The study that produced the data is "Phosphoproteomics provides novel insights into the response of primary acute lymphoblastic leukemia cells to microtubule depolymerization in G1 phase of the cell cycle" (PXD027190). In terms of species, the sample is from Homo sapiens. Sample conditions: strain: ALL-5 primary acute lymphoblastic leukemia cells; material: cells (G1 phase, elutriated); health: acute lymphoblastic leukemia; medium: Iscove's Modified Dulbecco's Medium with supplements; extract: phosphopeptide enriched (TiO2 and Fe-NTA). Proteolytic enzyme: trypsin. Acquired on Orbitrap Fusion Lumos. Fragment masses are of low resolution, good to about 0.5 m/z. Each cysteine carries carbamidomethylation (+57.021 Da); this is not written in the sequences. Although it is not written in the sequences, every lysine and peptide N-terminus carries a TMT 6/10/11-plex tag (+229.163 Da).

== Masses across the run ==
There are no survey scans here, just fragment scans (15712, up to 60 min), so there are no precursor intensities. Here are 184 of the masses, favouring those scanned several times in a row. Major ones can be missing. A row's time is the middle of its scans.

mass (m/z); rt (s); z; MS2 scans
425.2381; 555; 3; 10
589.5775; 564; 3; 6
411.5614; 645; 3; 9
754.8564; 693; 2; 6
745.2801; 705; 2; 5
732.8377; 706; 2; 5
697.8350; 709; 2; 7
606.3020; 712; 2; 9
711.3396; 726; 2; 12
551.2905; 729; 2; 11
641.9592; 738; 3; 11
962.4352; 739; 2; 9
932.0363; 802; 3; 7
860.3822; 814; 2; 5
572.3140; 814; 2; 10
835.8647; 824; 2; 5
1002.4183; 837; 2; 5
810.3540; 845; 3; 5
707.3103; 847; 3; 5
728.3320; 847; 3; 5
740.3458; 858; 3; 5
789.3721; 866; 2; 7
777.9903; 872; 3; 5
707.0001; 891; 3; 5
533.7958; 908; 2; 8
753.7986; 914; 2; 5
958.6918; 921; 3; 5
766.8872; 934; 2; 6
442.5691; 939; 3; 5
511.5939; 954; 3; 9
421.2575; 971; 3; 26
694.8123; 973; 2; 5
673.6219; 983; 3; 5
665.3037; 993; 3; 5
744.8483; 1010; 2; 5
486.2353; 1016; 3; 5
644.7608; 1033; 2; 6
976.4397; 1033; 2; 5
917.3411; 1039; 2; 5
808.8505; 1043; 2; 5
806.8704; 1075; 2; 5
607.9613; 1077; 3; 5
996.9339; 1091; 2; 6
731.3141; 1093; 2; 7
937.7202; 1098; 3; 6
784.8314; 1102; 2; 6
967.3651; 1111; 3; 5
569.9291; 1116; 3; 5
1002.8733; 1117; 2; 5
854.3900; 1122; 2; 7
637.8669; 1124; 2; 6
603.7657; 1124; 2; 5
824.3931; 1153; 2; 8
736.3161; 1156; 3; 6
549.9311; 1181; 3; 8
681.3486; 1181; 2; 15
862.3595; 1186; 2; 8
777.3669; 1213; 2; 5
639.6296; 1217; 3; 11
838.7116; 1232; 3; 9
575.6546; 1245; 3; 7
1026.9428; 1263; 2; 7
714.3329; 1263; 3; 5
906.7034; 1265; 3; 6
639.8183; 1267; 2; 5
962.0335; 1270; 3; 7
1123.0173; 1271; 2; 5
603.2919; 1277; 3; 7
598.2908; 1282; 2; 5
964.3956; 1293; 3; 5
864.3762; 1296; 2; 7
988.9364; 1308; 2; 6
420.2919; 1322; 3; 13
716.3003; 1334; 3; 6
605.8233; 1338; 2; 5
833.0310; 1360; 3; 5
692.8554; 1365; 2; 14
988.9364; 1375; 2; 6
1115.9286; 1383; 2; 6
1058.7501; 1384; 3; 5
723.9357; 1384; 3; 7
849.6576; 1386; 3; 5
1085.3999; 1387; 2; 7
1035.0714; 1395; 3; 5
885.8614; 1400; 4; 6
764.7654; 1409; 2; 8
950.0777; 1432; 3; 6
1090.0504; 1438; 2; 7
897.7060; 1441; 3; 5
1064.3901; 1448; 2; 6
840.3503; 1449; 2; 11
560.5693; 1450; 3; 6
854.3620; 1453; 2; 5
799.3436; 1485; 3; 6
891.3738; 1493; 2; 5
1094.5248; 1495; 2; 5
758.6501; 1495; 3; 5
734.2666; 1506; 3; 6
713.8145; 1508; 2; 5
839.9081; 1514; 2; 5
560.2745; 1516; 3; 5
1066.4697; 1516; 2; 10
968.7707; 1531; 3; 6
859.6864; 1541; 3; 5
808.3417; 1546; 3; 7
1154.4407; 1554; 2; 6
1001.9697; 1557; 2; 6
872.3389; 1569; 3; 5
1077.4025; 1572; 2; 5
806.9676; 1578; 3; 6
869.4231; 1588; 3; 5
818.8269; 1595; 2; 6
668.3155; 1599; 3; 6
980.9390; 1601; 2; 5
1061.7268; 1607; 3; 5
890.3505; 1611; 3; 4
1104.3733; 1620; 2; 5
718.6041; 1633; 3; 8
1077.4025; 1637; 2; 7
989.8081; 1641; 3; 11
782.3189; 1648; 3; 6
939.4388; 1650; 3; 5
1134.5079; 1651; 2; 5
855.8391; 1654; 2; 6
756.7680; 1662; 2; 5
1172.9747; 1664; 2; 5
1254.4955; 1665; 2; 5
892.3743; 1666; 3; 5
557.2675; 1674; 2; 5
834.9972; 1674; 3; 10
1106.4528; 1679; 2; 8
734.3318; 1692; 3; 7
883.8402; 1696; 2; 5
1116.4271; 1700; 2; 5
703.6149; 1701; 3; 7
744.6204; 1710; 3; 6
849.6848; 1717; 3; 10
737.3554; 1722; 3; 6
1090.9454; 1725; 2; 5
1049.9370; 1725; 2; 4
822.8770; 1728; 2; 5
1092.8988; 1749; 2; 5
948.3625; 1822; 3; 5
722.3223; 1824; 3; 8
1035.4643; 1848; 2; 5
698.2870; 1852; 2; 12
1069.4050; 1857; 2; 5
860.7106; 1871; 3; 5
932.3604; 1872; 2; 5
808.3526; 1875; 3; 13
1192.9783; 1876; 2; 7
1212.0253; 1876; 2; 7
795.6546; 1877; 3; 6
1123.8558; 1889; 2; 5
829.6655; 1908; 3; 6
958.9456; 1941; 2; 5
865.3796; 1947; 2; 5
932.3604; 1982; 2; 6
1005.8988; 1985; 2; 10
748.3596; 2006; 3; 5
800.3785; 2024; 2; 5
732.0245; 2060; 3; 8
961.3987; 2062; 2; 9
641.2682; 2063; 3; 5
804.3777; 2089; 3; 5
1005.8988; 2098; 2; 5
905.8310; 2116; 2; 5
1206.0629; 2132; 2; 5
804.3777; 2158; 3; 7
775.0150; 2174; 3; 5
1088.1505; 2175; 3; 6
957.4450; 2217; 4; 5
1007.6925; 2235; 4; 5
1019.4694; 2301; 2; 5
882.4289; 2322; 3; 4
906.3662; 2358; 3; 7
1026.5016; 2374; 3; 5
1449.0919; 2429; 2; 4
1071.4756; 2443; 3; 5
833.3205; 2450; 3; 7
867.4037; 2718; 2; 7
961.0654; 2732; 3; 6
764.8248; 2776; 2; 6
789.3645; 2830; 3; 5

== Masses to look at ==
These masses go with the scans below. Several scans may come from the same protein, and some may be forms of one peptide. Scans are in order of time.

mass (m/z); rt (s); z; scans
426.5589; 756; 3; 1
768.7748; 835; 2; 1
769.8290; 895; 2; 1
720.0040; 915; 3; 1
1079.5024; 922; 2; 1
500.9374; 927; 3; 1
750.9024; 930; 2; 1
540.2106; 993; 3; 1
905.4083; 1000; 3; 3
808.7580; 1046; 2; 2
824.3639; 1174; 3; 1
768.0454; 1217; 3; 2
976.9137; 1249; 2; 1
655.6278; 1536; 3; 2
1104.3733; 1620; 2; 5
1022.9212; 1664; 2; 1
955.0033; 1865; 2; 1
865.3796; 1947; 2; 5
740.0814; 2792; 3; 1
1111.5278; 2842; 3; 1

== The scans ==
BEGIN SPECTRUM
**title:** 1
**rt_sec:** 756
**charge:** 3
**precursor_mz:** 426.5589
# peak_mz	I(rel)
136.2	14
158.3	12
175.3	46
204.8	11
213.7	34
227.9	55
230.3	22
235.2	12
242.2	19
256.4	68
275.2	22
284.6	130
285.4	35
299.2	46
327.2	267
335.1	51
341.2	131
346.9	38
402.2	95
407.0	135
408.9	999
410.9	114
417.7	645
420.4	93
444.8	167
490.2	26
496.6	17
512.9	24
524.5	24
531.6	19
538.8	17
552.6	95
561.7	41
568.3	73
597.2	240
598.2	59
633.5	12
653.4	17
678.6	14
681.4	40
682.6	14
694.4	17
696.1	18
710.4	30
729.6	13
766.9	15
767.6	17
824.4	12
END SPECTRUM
Annotation: 175.3 is y1 | 227.9 is b2(2+) | 256.4 is b3(2+) | 284.6 is b4(2+) | 299.2 is y4(2+) | 335.1 is y2 | 341.2 is b5(2+) | 552.6 is b8(2+) | 568.3 is b4 | 597.2 is y4 | 598.2 is y4 M+1 | 681.4 is b5 | 682.6 is b5 M+1 | 710.4 is y5
ID: SHGGIYVCR
Est. probability: 99%
Protein: B-cell antigen receptor complex-associated protein alpha chain (CD79A, P11912)

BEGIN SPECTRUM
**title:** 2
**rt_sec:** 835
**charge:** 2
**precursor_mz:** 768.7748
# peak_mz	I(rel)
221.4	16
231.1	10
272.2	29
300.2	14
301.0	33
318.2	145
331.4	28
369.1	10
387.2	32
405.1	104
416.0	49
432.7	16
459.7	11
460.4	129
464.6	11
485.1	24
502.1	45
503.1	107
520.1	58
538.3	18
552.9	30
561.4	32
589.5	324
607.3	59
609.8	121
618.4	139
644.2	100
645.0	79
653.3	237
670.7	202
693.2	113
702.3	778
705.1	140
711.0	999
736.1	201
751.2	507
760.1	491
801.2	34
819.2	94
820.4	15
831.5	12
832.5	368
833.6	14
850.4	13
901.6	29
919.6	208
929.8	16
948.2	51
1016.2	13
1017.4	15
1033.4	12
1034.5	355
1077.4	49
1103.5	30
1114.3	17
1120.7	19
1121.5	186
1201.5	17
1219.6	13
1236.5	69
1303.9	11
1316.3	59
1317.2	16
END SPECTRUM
Annotation: 301.0 is y2 | 318.2 is y3-H3PO4 | 331.4 is b1 | 405.1 is y4-H3PO4 | 416.0 is y3 | 460.4 is b2 | 485.1 is y4-H2O | 503.1 is y4 | 520.1 is y5-H3PO4 | 561.4 is a3 | 589.5 is b3 | 607.3 is y6-H3PO4 | 618.4 is y5 | 705.1 is y6 | 760.1 is precursor-H2O(2+) | 801.2 is y7-H2O | 819.2 is y7 | 832.5 is b5 | 833.6 is b5 M+1 | 919.6 is b6 | 948.2 is y8 | 1034.5 is b7 | 1077.4 is y9 | 1103.5 is b8-H2O | 1121.5 is b8 | 1236.5 is b9
ID: TEEENSDSDS[Phospho]D
Est. probability: 98%
Protein: CKLF-like MARVEL transmembrane domain-containing protein 3 (CMTM3, Q96MX0)

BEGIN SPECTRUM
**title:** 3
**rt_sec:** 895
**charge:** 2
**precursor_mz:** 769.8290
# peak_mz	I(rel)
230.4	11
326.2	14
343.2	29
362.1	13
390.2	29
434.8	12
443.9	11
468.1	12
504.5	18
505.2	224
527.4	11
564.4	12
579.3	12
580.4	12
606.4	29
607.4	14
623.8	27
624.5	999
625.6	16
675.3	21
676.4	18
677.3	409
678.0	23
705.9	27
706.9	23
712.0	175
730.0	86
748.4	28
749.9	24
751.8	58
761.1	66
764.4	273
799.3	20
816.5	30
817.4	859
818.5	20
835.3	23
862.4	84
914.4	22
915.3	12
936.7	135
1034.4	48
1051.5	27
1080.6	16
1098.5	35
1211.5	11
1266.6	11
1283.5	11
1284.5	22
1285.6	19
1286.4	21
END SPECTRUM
Annotation: 343.2 is y3 | 390.2 is b1 | 505.2 is b2 | 606.4 is y6-H2O | 624.5 is y6 | 625.6 is y6 M+1 | 677.3 is b4 | 748.4 is b5 | 764.4 is y8-H3PO4 | 817.4 is b6-H3PO4 | 818.5 is b6-H3PO4 M+1 | 862.4 is y8 | 914.4 is b7-H3PO4 | 1034.4 is y10 | 1051.5 is y11-H3PO4 | 1098.5 is b9-H3PO4 | 1266.6 is b11-H3PO4
ID: CDGDAS[Phospho]PPSPAR
Est. probability: 95%
Protein: Histone RNA hairpin-binding protein (SLBP, Q14493)

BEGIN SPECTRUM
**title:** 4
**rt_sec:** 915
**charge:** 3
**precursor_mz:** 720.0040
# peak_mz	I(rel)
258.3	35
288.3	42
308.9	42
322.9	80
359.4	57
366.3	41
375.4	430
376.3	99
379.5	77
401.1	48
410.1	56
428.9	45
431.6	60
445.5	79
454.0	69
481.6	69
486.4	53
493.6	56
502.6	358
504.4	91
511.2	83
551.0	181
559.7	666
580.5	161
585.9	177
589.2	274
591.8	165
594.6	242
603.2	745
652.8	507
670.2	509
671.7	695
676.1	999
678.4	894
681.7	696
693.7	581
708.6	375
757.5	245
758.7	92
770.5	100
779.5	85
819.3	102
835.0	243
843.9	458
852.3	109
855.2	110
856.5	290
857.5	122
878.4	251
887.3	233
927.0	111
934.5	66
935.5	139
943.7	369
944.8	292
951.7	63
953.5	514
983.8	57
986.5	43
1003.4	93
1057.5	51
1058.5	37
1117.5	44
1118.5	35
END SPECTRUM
Annotation: 258.3 is b2(2+) | 288.3 is y2 | 322.9 is b3(2+) | 359.4 is b1 | 366.3 is b4(2+) | 375.4 is y3 | 376.3 is y3 M+1 | 379.5 is y7-H3PO4(2+) | 445.5 is b6(2+) | 486.4 is y4-H2O | 502.6 is b7(2+) | 504.4 is y4 | 559.7 is b8(2+) | 603.2 is b9(2+) | 652.8 is b10(2+) | 843.9 is b14-H3PO4(2+) | 855.2 is y7 | 856.5 is y8-H3PO4 | 857.5 is y8-H3PO4 M+1 | 887.3 is b15-H3PO4(2+) | 927.0 is b15-H2O(2+) | 943.7 is b16-H3PO4(2+) | 986.5 is b7-NH3 | 1003.4 is b7 | 1057.5 is y10-H3PO4 | 1058.5 is y10-H3PO4 M+1 | 1117.5 is b8 | 1118.5 is b8 M+1
ID: ERESSANNSVS[Phospho]PSESLR
Est. probability: 40%
Other possibilities: ERESSANNSVSPS[Phospho]ESLR (40%); ERESSANNSVSPSES[Phospho]LR (20%)
The site of the modification is ambiguous.
Protein: Transducin-like enhancer protein 3 (TLE3, Q04726)

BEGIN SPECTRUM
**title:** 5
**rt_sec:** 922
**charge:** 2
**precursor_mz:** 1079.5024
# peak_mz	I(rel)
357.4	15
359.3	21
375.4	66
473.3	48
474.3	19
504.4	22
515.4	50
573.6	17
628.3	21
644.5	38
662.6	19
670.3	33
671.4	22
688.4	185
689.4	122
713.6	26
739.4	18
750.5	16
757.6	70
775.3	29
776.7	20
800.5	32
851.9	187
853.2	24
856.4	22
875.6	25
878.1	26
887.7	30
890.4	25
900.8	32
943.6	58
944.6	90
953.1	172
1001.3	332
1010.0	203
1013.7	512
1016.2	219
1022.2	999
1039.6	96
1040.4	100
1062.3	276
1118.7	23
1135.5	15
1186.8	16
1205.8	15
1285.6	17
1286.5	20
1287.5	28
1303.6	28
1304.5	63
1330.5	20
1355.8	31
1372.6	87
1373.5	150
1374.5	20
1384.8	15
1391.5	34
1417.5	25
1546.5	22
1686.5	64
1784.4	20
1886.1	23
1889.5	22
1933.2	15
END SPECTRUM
Annotation: 359.3 is b1 | 375.4 is y3 | 504.4 is y4 | 515.4 is b2 | 644.5 is b3 | 688.4 is y6 | 713.6 is b4-H2O | 757.6 is y7-H3PO4 | 800.5 is b5-H2O | 856.4 is y8-H3PO4 | 900.8 is y16(2+) | 943.6 is y9-H3PO4 | 1303.6 is b10 | 1372.6 is b11-H3PO4 | 1886.1 is b16-H3PO4
ID: ERESSANNSVS[Phospho]PSESLR
Est. probability: 65%
Other possibilities: ERES[Phospho]SANNSVSPSESLR (15%); ERESS[Phospho]ANNSVSPSESLR (5%); something unlisted (15%)
The site of the modification is ambiguous.
Protein: Transducin-like enhancer protein 3 (TLE3, Q04726)

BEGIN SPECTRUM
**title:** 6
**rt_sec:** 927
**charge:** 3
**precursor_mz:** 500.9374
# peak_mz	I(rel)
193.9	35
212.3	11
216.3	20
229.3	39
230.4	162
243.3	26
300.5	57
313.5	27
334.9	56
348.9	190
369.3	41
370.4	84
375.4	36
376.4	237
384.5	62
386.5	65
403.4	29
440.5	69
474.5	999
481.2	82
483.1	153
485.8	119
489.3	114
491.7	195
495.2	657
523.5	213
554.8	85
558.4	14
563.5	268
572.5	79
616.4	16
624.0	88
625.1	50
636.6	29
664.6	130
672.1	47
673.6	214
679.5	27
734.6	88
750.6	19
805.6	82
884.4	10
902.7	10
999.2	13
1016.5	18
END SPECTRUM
Annotation: 193.9 is b1(2+) | 243.3 is b2(2+) | 348.9 is b4(2+) | 375.4 is b5-H2O(2+) | 376.4 is y1 | 384.5 is b5(2+) | 386.5 is b1 | 403.4 is y4(2+) | 474.5 is y2-NH3 | 491.7 is y2 | 495.2 is precursor-H2O(3+) | 563.5 is b7(2+) | 734.6 is y3 | 805.6 is y4
ID: RVPNAY[Phospho]DK
Est. probability: 99%
Protein: Adapter molecule crk (CRK, P46108)

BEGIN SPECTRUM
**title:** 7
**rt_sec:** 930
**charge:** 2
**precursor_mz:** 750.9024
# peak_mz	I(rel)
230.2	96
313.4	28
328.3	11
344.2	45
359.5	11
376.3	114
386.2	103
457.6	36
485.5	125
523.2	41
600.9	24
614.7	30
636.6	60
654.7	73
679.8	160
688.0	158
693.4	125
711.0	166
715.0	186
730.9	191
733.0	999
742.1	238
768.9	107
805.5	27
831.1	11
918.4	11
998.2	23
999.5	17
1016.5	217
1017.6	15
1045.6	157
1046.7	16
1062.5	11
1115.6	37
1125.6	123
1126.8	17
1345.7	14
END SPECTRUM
Same neutral mass as scan 6, in a different charge state and at about the same time. The peaks in common include that scan's b1, y1 and y4.
Annotation: 376.3 is y1 | 386.2 is b1 | 457.6 is a2 | 485.5 is b2 | 742.1 is precursor-H2O(2+) | 805.5 is y4 | 1016.5 is y6 | 1017.6 is y6 M+1 | 1115.6 is y7 | 1125.6 is b7
ID: RVPNAY[Phospho]DK
Est. probability: 99%
Protein: Adapter molecule crk (CRK, P46108)

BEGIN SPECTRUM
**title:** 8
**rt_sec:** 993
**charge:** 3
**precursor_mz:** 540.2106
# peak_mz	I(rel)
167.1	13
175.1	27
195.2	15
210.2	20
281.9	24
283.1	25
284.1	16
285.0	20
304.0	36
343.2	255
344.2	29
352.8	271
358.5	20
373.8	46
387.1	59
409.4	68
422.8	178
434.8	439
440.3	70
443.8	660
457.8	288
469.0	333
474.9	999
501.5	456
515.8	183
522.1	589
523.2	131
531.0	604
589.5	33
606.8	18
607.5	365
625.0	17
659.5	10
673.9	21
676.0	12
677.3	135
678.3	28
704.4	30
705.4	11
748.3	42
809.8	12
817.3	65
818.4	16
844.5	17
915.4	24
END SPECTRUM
Against scan 3, this peptide measures about 79.97 Da heavier. The peaks in common include that scan's b4, b5 and y3. Moved by the same mass: that scan's y6 to 704.4.
Annotation: 175.1 is y1 | 343.2 is y3 | 352.8 is y6(2+) | 387.1 is y7-H3PO4(2+) | 409.4 is b6-H3PO4(2+) | 422.8 is y8-H3PO4(2+) | 457.8 is b7-H3PO4(2+) | 607.5 is y5 | 673.9 is b11-H3PO4(2+) | 677.3 is b4 | 704.4 is y6 | 705.4 is y6 M+1 | 748.3 is b5 | 817.3 is b6-H3PO4 | 818.4 is b6-H3PO4 M+1 | 915.4 is b6
ID: CDGDAS[Phospho]PPS[Phospho]PAR
Est. probability: 99%
Protein: Histone RNA hairpin-binding protein (SLBP, Q14493)

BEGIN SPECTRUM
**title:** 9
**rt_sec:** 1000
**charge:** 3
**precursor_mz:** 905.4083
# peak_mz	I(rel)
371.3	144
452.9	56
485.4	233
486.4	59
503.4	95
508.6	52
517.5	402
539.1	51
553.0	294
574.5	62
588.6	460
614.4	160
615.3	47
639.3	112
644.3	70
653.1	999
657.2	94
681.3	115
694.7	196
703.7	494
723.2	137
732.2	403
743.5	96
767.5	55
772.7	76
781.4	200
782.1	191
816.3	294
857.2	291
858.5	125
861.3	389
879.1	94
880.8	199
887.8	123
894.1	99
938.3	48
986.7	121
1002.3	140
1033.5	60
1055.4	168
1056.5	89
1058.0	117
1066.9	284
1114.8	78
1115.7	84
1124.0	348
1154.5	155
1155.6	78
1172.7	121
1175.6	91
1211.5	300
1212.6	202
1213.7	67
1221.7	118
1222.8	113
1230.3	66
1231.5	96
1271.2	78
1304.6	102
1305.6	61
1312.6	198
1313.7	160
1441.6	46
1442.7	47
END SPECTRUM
Annotation: 371.3 is y3 | 452.9 is b6(2+) | 485.4 is y4 | 486.4 is y4 M+1 | 517.5 is b7(2+) | 553.0 is b8(2+) | 574.5 is a3 | 588.6 is b9(2+) | 614.4 is y5 | 615.3 is y5 M+1 | 653.1 is b10(2+) | 703.7 is b11(2+) | 723.2 is b12-H2O(2+) | 732.2 is b12(2+) | 743.5 is y6 | 767.5 is y21-H3PO4(3+) | 781.4 is b13(2+) | 816.3 is b14-H3PO4(2+) | 857.2 is y7 or y16-H3PO4(2+) | 880.8 is b15-H3PO4(2+) | 986.7 is b16(2+) or y8 | 1002.3 is b17-H3PO4(2+) | 1033.5 is b7 | 1055.4 is y9-H3PO4 | 1056.5 is y9-H3PO4 M+1 | 1066.9 is b18-H3PO4(2+) | 1115.7 is b18(2+) | 1124.0 is b19-H3PO4(2+) | 1154.5 is y10-H3PO4 | 1155.6 is y10-H3PO4 M+1 | 1172.7 is b19(2+) | 1175.6 is b9 | 1304.6 is b10 | 1305.6 is b10 M+1 | 1312.6 is y12-H3PO4 | 1313.7 is y12-H3PO4 M+1 | 1441.6 is y13-H3PO4 | 1442.7 is y13-H3PO4 M+1
ID: SREQSSEAAETGVS[Phospho]ENEENPVR
Est. probability: 99%
Protein: Sister chromatid cohesion protein PDS5 homolog A (PDS5A, Q29RF7)

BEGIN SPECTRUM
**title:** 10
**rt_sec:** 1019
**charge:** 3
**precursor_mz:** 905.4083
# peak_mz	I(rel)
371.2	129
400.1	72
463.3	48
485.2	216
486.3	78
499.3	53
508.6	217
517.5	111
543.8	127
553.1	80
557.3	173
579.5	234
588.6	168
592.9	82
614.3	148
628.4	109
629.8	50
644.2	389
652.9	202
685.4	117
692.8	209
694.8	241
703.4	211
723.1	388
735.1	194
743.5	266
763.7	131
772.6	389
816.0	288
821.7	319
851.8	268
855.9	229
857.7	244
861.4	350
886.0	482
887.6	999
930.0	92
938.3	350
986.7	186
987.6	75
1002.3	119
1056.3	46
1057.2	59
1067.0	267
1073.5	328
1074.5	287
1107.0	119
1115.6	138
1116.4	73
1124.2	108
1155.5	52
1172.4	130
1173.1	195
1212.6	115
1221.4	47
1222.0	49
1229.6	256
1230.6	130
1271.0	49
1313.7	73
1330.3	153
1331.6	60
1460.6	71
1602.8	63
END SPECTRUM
Annotation: 371.2 is y3 | 400.1 is b5-H3PO4(2+) | 485.2 is y4 | 486.3 is y4 M+1 | 508.6 is b7-H3PO4(2+) | 543.8 is b8-H3PO4(2+) | 557.3 is b7(2+) | 579.5 is b9-H3PO4(2+) | 592.9 is b8(2+) | 614.3 is y5 | 628.4 is b9(2+) | 644.2 is b10-H3PO4(2+) | 692.8 is b10(2+) | 694.8 is b11-H3PO4(2+) | 723.1 is b12-H3PO4(2+) | 743.5 is y6 | 816.0 is b14-H3PO4(2+) | 821.7 is b13(2+) | 855.9 is b14-H2O(2+) | 986.7 is b16(2+) | 1002.3 is b17-H3PO4(2+) | 1073.5 is y9 | 1115.6 is b18(2+) | 1155.5 is y10-NH3 | 1172.4 is b20-H3PO4(2+) or b19(2+) | 1222.0 is b21-H3PO4(2+) | 1229.6 is y11 | 1230.6 is y11 M+1 | 1313.7 is y12-NH3
ID: S[Phospho]REQSSEAAETGVSENEENPVR
Est. probability: 45%
Other possibilities: SREQS[Phospho]SEAAETGVSENEENPVR (40%); SREQSS[Phospho]EAAETGVSENEENPVR (10%)
The site of the modification is ambiguous.
Protein: Sister chromatid cohesion protein PDS5 homolog A (PDS5A, Q29RF7)

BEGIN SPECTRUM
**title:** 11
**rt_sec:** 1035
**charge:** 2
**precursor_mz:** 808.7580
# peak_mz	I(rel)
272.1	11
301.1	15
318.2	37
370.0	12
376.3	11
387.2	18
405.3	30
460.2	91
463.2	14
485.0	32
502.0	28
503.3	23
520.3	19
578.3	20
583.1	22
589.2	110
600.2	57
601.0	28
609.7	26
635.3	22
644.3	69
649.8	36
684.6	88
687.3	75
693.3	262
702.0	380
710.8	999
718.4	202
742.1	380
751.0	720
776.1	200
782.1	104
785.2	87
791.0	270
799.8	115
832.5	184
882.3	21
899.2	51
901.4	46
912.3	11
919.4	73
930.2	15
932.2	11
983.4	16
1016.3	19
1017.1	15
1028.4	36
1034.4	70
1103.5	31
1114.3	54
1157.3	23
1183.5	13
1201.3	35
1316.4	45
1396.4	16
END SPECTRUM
Relative to scan 2, this peptide measures about 79.97 Da heavier. Recurring here: scan 2's b2, b3, b5, b6, b7 and y2. Moved by the same mass: scan 2's b8 to 1201.3, b9 to 1316.4, y4 to 583.1, y6 to 785.2, y7 to 899.2.
Annotation: 301.1 is y2 | 318.2 is y3-H3PO4 | 460.2 is b2 | 485.0 is y4-H3PO4 | 583.1 is y4 | 589.2 is b3 | 600.2 is y5-H3PO4 | 687.3 is y6-H3PO4 | 718.4 is b4 | 785.2 is y6 | 799.8 is precursor-H2O(2+) | 832.5 is b5 | 882.3 is y7-NH3 | 899.2 is y7 | 901.4 is b6-H2O | 919.4 is b6 | 930.2 is y8-H3PO4 | 1034.4 is b7 | 1103.5 is b8-H3PO4 | 1157.3 is y9 | 1201.3 is b8 | 1316.4 is b9
ID: TEEENSDS[Phospho]DS[Phospho]D
Est. probability: 95%
Protein: CKLF-like MARVEL transmembrane domain-containing protein 3 (CMTM3, Q96MX0)

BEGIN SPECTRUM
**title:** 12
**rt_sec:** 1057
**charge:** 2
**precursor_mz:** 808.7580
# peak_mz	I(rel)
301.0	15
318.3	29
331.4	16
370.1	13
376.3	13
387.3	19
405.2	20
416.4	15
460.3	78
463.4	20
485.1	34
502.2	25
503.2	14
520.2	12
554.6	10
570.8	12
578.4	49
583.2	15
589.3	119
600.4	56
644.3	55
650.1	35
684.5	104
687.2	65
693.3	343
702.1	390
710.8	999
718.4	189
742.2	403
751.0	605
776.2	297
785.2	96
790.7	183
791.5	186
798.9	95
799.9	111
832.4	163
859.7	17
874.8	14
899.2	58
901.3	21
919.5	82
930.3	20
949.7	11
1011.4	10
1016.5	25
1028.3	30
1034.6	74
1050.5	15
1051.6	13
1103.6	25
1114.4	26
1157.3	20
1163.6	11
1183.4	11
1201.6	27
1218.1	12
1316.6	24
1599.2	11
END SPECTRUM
Same precursor as scan 11 and at about the same time. Shared peaks include scan 11's b6, b7, b8, b9, y4, y6, y7 and y9.
Annotation: 318.3 is y3-H3PO4 | 460.3 is b2 | 485.1 is y4-H3PO4 | 583.2 is y4 | 589.3 is b3 | 600.4 is y5-H3PO4 | 687.2 is y6-H3PO4 | 693.3 is b10-H3PO4(2+) | 718.4 is b4 | 785.2 is y6 | 799.9 is precursor-H2O(2+) | 832.4 is b5 | 899.2 is y7 | 919.5 is b6 | 930.3 is y8-H3PO4 | 1016.5 is b7-H2O | 1028.3 is y8 | 1034.6 is b7 | 1103.6 is b8-H3PO4 | 1157.3 is y9 | 1201.6 is b8 | 1316.6 is b9
ID: TEEENSDS[Phospho]DS[Phospho]D
Est. probability: 70%
Other possibilities: TEEENS[Phospho]DSDS[Phospho]D (25%)
The site of the modification is ambiguous.
Protein: CKLF-like MARVEL transmembrane domain-containing protein 3 (CMTM3, Q96MX0)

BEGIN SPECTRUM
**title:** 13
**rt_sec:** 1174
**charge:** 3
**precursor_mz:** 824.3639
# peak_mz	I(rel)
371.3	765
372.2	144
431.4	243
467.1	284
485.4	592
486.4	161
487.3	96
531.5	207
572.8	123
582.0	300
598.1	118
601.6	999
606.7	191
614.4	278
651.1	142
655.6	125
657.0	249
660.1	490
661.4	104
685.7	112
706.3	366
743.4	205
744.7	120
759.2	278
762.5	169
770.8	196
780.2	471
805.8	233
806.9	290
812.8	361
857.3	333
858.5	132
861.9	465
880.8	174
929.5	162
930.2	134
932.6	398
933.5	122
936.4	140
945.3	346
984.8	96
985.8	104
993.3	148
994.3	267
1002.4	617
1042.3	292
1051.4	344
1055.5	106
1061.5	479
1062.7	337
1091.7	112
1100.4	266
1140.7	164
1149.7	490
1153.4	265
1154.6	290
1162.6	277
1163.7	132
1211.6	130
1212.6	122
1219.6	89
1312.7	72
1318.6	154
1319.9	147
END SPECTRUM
Against scan 9, the neutral mass is about 243.13 Da lighter. Shared peaks include scan 9's y3, y4, y5 and y6. Shifted by that mass, divided by the ion's charge: scan 9's b9 to 932.6 (b7 here), b10 to 1061.5 (b8 here), b13(2+) to 660.1 (b11(2+) here), b18(2+) to 994.3 (b16(2+) here), b19(2+) to 1051.4 (b17(2+) here).
Annotation: 371.3 is y3 | 372.2 is y3 M+1 | 485.4 is y4 | 486.4 is y4 M+1 | 614.4 is y5 | 651.1 is b11-H2O(2+) | 655.6 is y11(2+) | 657.0 is y12-H3PO4(2+) | 660.1 is b11(2+) | 661.4 is b4 | 706.3 is y12(2+) | 743.4 is y6 | 805.8 is y14(2+) | 857.3 is y7 | 858.5 is y7 M+1 | 929.5 is b15(2+) | 932.6 is b7 | 933.5 is b7 M+1 | 945.3 is b16-H3PO4(2+) | 993.3 is y18(2+) | 994.3 is b16(2+) | 1051.4 is b17(2+) | 1055.5 is y9-H3PO4 | 1061.5 is b8 | 1062.7 is b8 M+1 | 1153.4 is y9 | 1154.6 is y10-H3PO4 | 1162.6 is b9 | 1163.7 is b9 M+1 | 1219.6 is b10 | 1312.7 is y12-H3PO4 | 1318.6 is b11
ID: EQSSEAAETGVS[Phospho]ENEENPVR
Est. probability: 99%
Protein: Sister chromatid cohesion protein PDS5 homolog A (PDS5A, Q29RF7)

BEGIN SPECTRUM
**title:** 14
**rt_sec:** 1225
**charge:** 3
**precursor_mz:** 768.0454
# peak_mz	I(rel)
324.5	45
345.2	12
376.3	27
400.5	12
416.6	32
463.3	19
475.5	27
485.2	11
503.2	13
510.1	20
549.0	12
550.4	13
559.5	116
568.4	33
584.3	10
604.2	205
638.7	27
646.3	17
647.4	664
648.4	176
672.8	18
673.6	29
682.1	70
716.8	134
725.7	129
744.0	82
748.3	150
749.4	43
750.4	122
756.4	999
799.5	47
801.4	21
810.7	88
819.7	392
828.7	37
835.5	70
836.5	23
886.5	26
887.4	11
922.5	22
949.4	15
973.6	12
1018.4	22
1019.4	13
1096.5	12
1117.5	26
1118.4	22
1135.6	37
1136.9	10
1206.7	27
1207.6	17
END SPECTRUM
Annotation: 376.3 is y1 | 559.5 is b9-H2O(2+) | 568.4 is b9(2+) | 604.2 is b10(2+) | 647.4 is y4 | 648.4 is y4 M+1 | 682.1 is b12-H2O(2+) | 725.7 is b13-H2O(2+) | 748.3 is y5 | 749.4 is y5 M+1 | 819.7 is b15-H2O(2+) | 835.5 is y6 | 836.5 is y6 M+1 | 886.5 is y16-H2O(2+) | 922.5 is y7 | 1135.6 is b9 | 1206.7 is b10 | 1207.6 is b10 M+1
ID: DAPTS[Phospho]PASVASSSSTPSSK
Est. probability: 90%
Other possibilities: DAPT[Phospho]SPASVASSSSTPSSK (5%)
The site of the modification is ambiguous.
Protein: Transducin-like enhancer protein 3 (TLE3, Q04726)

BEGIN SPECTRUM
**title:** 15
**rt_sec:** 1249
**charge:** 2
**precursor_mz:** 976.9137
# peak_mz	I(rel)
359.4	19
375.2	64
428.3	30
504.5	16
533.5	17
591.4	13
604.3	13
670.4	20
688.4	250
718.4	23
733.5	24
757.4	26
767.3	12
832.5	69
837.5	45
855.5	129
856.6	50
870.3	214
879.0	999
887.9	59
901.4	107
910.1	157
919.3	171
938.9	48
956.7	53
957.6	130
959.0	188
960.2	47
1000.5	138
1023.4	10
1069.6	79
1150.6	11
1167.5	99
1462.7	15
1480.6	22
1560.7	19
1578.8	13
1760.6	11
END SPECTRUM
Annotation: 375.2 is y3 | 428.3 is b2-H2O | 604.3 is b4 | 670.4 is y6-H2O | 688.4 is y6 | 718.4 is b5 | 757.4 is y7-H3PO4 | 832.5 is b6 | 837.5 is y7-H2O | 855.5 is y7 | 901.4 is b7-H3PO4 | 1000.5 is b8-H3PO4 | 1023.4 is y9-H3PO4 | 1167.5 is b9-H3PO4 | 1480.6 is b12-H3PO4 | 1560.7 is b12-H2O
ID: ESSANNS[Phospho]VS[Phospho]PSESLR
Est. probability: 99%
Protein: Transducin-like enhancer protein 3 (TLE3, Q04726)

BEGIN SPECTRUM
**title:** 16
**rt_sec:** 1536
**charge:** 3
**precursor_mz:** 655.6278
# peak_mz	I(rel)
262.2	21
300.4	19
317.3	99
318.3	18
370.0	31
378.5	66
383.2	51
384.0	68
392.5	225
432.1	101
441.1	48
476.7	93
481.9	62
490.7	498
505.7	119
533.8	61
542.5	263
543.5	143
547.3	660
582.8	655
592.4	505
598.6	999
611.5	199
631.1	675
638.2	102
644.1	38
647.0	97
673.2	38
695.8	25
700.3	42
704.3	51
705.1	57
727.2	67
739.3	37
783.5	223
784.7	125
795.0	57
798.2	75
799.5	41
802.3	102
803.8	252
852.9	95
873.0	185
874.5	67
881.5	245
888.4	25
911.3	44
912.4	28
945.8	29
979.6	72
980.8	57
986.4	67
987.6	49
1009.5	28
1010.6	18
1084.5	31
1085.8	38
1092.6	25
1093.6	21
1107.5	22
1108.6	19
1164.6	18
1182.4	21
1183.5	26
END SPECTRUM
Annotation: 262.2 is y3 | 317.3 is b1 | 392.5 is b6(2+) | 490.7 is b8(2+) | 542.5 is b3 | 547.3 is b9(2+) | 582.8 is b10(2+) | 638.2 is b11-H2O(2+) | 647.0 is b11(2+) | 673.2 is y6 | 704.3 is y7-H3PO4 | 783.5 is b6 | 784.7 is b6 M+1 | 802.3 is y7 | 803.8 is b14-H3PO4(2+) | 888.4 is y9-H3PO4 | 979.6 is b8 | 986.4 is y9 | 1084.5 is y11-H3PO4 | 1092.6 is b9 | 1093.6 is b9 M+1 | 1182.4 is y11
ID: SPQGPSPVLAEDS[Phospho]EGEG
Est. probability: 90%
Protein: Cell cycle checkpoint control protein RAD9A (RAD9A, Q99638)

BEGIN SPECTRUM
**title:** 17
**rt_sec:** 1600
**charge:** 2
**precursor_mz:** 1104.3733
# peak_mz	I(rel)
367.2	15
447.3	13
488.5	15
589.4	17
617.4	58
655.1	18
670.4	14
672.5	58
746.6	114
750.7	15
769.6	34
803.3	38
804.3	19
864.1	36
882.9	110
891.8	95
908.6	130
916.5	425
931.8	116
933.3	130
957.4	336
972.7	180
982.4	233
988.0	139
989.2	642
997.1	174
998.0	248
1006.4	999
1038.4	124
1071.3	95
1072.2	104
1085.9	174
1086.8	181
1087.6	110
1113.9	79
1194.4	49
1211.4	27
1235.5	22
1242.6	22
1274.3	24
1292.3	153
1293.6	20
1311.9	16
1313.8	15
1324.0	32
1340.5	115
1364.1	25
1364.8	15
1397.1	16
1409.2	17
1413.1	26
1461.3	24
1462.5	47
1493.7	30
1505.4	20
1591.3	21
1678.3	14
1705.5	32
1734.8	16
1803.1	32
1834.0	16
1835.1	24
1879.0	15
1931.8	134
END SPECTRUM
Annotation: none
ID: no reliable match

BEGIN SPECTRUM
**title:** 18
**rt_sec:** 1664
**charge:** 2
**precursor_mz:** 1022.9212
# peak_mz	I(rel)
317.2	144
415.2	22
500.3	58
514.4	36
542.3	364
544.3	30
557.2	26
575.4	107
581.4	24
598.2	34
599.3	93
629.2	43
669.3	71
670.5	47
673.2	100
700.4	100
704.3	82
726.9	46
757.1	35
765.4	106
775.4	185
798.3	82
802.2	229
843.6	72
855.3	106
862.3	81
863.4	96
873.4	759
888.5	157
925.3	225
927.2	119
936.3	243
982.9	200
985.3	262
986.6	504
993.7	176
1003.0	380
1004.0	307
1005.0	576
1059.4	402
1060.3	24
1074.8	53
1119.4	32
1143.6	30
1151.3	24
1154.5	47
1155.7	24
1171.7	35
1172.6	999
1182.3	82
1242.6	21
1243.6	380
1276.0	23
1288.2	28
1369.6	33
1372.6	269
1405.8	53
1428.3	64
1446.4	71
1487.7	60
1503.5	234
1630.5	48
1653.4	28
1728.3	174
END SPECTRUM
Against scan 16, this peptide measures about 79.97 Da heavier. Recurring here: that scan's b1, b3, y6, y7 and y11. Shifted by that mass: scan 16's b6 to 863.4, b8 to 1059.4, b9 to 1172.6.
Annotation: 317.2 is b1 | 514.4 is a3 | 542.3 is b3 | 599.3 is b4 | 673.2 is y6 | 704.3 is y7-H3PO4 | 765.4 is b6-H3PO4 | 802.2 is y7 | 855.3 is y8-H2O | 863.4 is b6 | 873.4 is y8 | 1059.4 is b8 | 1060.3 is b8 M+1 | 1074.8 is b9-H3PO4 | 1154.5 is b9-H2O | 1155.7 is b9-H2O M+1 | 1172.6 is b9 | 1182.3 is y11 | 1243.6 is b10 | 1372.6 is b11 | 1428.3 is y13-H2O | 1446.4 is y13 | 1487.7 is b12 | 1503.5 is y14 | 1630.5 is y16-H3PO4
ID: SPQGPS[Phospho]PVLAEDS[Phospho]EGEG
Est. probability: 99%
Protein: Cell cycle checkpoint control protein RAD9A (RAD9A, Q99638)

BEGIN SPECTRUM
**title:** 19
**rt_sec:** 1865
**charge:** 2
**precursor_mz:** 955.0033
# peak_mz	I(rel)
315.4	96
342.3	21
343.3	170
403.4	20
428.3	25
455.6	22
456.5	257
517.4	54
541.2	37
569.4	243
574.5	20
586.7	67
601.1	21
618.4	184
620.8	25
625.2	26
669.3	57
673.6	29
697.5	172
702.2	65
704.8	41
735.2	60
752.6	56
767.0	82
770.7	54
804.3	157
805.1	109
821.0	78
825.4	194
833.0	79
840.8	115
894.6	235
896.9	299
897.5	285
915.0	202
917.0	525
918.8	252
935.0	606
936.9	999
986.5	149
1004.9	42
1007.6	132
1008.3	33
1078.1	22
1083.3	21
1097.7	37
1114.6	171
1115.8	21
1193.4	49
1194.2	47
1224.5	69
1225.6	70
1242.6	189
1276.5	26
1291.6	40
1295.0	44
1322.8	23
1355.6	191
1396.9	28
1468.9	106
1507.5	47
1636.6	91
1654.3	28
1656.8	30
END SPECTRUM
Annotation: 315.4 is a1 | 343.3 is b1 | 403.4 is y3 | 428.3 is a2 | 456.5 is b2 | 517.4 is y4 | 569.4 is b3 | 618.4 is y5 | 669.3 is a4 | 697.5 is b4 | 804.3 is y7 | 825.4 is b5 | 894.6 is b6-H3PO4 | 917.0 is y8 | 986.5 is y9-H3PO4 | 1007.6 is b7-H3PO4 | 1114.6 is y10-H3PO4 | 1242.6 is y11-H3PO4 | 1291.6 is b9 | 1322.8 is y11-H2O | 1355.6 is y12-H3PO4 | 1468.9 is y13-H3PO4
ID: LLLQQS[Phospho]IGETNVER
Est. probability: 99%
Protein: Zinc finger CCHC domain-containing protein 10 (ZCCHC10, Q8TBK6)

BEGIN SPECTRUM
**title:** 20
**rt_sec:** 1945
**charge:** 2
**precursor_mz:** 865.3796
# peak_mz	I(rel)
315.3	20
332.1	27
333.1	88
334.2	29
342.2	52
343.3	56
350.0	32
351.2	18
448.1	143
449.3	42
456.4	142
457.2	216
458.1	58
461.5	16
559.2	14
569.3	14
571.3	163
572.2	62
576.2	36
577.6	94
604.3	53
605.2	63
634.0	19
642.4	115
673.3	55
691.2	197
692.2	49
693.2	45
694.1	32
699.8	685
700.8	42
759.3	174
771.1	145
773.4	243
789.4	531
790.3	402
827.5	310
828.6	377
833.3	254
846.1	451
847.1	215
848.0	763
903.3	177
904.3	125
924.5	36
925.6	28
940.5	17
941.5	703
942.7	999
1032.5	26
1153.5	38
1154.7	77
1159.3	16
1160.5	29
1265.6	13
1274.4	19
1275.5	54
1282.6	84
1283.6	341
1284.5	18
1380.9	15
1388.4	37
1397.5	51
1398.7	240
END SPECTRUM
Annotation: 315.3 is a1 | 333.1 is y2 | 343.3 is b1 | 350.0 is y3-H3PO4 | 448.1 is y3 | 456.4 is b2 | 559.2 is y4-H2O | 571.3 is b3 | 572.2 is b3 M+1 | 691.2 is y6-H3PO4 | 692.2 is y5 | 789.4 is y6 | 827.5 is b5 | 903.3 is y7 | 904.3 is y7 M+1 | 924.5 is b6-NH3 | 941.5 is b6 | 1153.5 is b8 | 1282.6 is b9
ID: LLDQQNPDEDFS[Phospho]
Est. probability: 99%
Protein: Adapter molecule crk (CRK, P46108)

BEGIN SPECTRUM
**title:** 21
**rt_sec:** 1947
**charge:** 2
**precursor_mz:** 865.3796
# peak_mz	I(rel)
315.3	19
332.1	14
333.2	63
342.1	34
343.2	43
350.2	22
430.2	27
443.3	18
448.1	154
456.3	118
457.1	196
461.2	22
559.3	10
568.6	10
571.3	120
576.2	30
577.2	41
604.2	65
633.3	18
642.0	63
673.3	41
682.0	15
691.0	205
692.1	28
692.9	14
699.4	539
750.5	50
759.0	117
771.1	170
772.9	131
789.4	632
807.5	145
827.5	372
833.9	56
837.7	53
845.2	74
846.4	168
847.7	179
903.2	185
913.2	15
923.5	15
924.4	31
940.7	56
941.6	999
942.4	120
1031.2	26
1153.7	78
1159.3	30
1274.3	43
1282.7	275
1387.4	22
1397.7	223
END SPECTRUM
The same precursor as scan 20 and at about the same time. Shared peaks include that scan's b5, b6, b8, b9, y2, y3, y6 and y7.
Annotation: 315.3 is a1 | 333.2 is y2 | 343.2 is b1 | 350.2 is y3-H3PO4 | 430.2 is y3-H2O | 448.1 is y3 | 456.3 is b2 | 571.3 is b3 | 577.2 is y4 | 699.4 is b4 | 789.4 is y6 | 827.5 is b5 | 903.2 is y7 | 923.5 is b6-H2O | 924.4 is b6-NH3 | 941.6 is b6 | 942.4 is b6 M+1 | 1031.2 is y8 | 1153.7 is b8 | 1159.3 is y9 | 1282.7 is b9 | 1387.4 is y11 | 1397.7 is b10
ID: LLDQQNPDEDFS[Phospho]
Est. probability: 99%
Protein: Adapter molecule crk (CRK, P46108)

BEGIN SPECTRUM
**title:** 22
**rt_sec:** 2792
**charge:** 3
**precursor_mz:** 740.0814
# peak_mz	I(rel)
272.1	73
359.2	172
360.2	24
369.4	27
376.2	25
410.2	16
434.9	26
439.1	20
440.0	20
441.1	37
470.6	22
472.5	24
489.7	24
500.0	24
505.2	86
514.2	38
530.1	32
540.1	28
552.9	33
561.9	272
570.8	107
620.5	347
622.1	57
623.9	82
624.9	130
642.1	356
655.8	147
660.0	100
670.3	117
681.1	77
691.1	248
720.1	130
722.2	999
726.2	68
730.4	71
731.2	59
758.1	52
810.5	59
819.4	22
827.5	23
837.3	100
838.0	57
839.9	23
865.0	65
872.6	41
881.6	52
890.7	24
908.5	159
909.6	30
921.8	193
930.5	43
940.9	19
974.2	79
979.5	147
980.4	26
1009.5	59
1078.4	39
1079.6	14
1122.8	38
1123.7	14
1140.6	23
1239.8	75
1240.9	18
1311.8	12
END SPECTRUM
Annotation: 272.1 is y2 | 359.2 is y3 | 360.2 is y3 M+1 | 570.8 is b8(2+) | 620.5 is b9(2+) | 655.8 is b10(2+) | 670.3 is y6 | 819.4 is y7-H2O | 827.5 is b5 | 837.3 is y7 | 865.0 is b14-H2O(2+) | 908.5 is y8 | 909.6 is y8 M+1 | 921.8 is b15-H2O(2+) | 930.5 is b15(2+) | 979.5 is y9 | 980.4 is y9 M+1 | 1009.5 is b7-H2O | 1078.4 is y10 | 1122.8 is b8-H2O | 1123.7 is b8-H2O M+1 | 1140.6 is b8 | 1239.8 is b9 | 1240.9 is b9 M+1
ID: IIIEELSLVAAS[Phospho]PTLSPR
Est. probability: 98%
Protein: Serine/threonine-protein kinase N2 (PKN2, Q16513)

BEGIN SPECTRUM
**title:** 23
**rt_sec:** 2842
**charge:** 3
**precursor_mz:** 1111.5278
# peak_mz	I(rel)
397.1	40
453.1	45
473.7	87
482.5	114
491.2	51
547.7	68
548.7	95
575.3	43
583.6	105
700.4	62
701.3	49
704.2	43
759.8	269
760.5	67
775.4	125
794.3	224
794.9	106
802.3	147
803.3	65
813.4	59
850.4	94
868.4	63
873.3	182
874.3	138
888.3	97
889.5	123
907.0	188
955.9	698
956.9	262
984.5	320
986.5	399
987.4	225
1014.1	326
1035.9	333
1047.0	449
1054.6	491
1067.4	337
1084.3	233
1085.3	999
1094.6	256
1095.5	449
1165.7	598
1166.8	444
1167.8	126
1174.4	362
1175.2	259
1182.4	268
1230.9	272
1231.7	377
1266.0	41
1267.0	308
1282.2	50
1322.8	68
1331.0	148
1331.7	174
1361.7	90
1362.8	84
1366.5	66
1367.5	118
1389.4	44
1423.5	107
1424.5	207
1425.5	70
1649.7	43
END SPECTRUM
Compared with scan 18, this peptide measures about 1287.73 Da heavier. The peaks in common include that scan's y7, y8 and y11.
Annotation: 491.2 is b7(2+) | 547.7 is b8(2+) | 575.3 is y6-H3PO4 | 583.6 is b9(2+) | 704.2 is y7-H3PO4 | 759.8 is b12(2+) | 775.4 is y8-H3PO4 | 794.3 is b13-H3PO4(2+) | 802.3 is y7 | 803.3 is y7 M+1 | 850.4 is b6-H2O | 868.4 is b6 | 873.3 is y8 | 888.3 is y9-H3PO4 | 955.9 is b15(2+) | 986.5 is y18(2+) or y9 | 1035.9 is y19(2+) | 1084.3 is y20(2+) or y11-H3PO4 | 1085.3 is y10 | 1094.6 is b8 | 1165.7 is b9 | 1166.8 is b9 M+1 | 1174.4 is b20(2+) | 1182.4 is y11 | 1230.9 is b21(2+) | 1266.0 is b22(2+) | 1282.2 is b23-H3PO4(2+) | 1331.0 is b23(2+) | 1361.7 is b11 | 1362.8 is b11 M+1 | 1366.5 is y13 | 1423.5 is y14
ID: SLFFGSILAPVRS[Phospho]PQGPSPVLAEDS[Phospho]EGEG
Est. probability: 75%
Other possibilities: SLFFGSILAPVRSPQGPS[Phospho]PVLAEDS[Phospho]EGEG (20%)
The site of the modification is ambiguous.
Protein: Cell cycle checkpoint control protein RAD9A (RAD9A, Q99638)

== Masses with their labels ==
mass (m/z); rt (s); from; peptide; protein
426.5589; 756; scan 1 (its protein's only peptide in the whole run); SHGGIYVCR; CD79A (rests on one peptide)
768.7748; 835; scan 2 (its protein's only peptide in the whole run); TEEENSDSDS[Phospho]D; CMTM3 (rests on one peptide)
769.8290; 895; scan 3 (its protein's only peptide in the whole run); CDGDAS[Phospho]PPSPAR; SLBP (rests on one peptide)
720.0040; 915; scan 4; ERESSANNSVS[Phospho]PSESLR (site uncertain); TLE3
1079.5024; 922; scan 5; ERESSANNSVS[Phospho]PSESLR (site uncertain); TLE3
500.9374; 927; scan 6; RVPNAY[Phospho]DK; CRK
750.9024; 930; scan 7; RVPNAY[Phospho]DK; CRK
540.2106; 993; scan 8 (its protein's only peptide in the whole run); CDGDAS[Phospho]PPS[Phospho]PAR; SLBP (rests on one peptide)
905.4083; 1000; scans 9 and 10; SREQSSEAAETGVS[Phospho]ENEENPVR; PDS5A
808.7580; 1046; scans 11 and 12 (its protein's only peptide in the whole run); TEEENSDS[Phospho]DS[Phospho]D; CMTM3 (rests on one peptide)
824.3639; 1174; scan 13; EQSSEAAETGVS[Phospho]ENEENPVR; PDS5A
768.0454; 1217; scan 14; DAPTS[Phospho]PASVASSSSTPSSK (site uncertain); TLE3
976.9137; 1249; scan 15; ESSANNS[Phospho]VS[Phospho]PSESLR; TLE3
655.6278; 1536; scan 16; SPQGPSPVLAEDS[Phospho]EGEG; RAD9A
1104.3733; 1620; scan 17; unlabelled; -
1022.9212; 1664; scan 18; SPQGPS[Phospho]PVLAEDS[Phospho]EGEG; RAD9A
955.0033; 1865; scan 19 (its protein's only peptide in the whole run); LLLQQS[Phospho]IGETNVER; ZCCHC10 (rests on one peptide)
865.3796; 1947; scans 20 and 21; LLDQQNPDEDFS[Phospho]; CRK
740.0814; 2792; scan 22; IIIEELSLVAAS[Phospho]PTLSPR; PKN2
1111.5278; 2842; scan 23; SLFFGSILAPVRS[Phospho]PQGPSPVLAEDS[Phospho]EGEG (site uncertain); RAD9A

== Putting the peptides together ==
- Scans 4, 5, 14 and 15: 3 peptides of Transducin-like enhancer protein 3 (TLE3, Q04726). These scans cover residues 193-209 and 282-300 of its 772 residues.
- Scans 6, 7, 20 and 21: 2 peptides of Adapter molecule crk (CRK, P46108). These scans cover residues 246-253 and 293-304 of its 304 residues.
- Scans 9, 10 and 13: 2 peptides of Sister chromatid cohesion protein PDS5 homolog A (PDS5A, Q29RF7). These scans cover residues 1182-1203 of its 1337 residues.
- Scans 16, 18 and 23: 2 peptides of Cell cycle checkpoint control protein RAD9A (RAD9A, Q99638). These scans cover residues 363-391 of its 391 residues.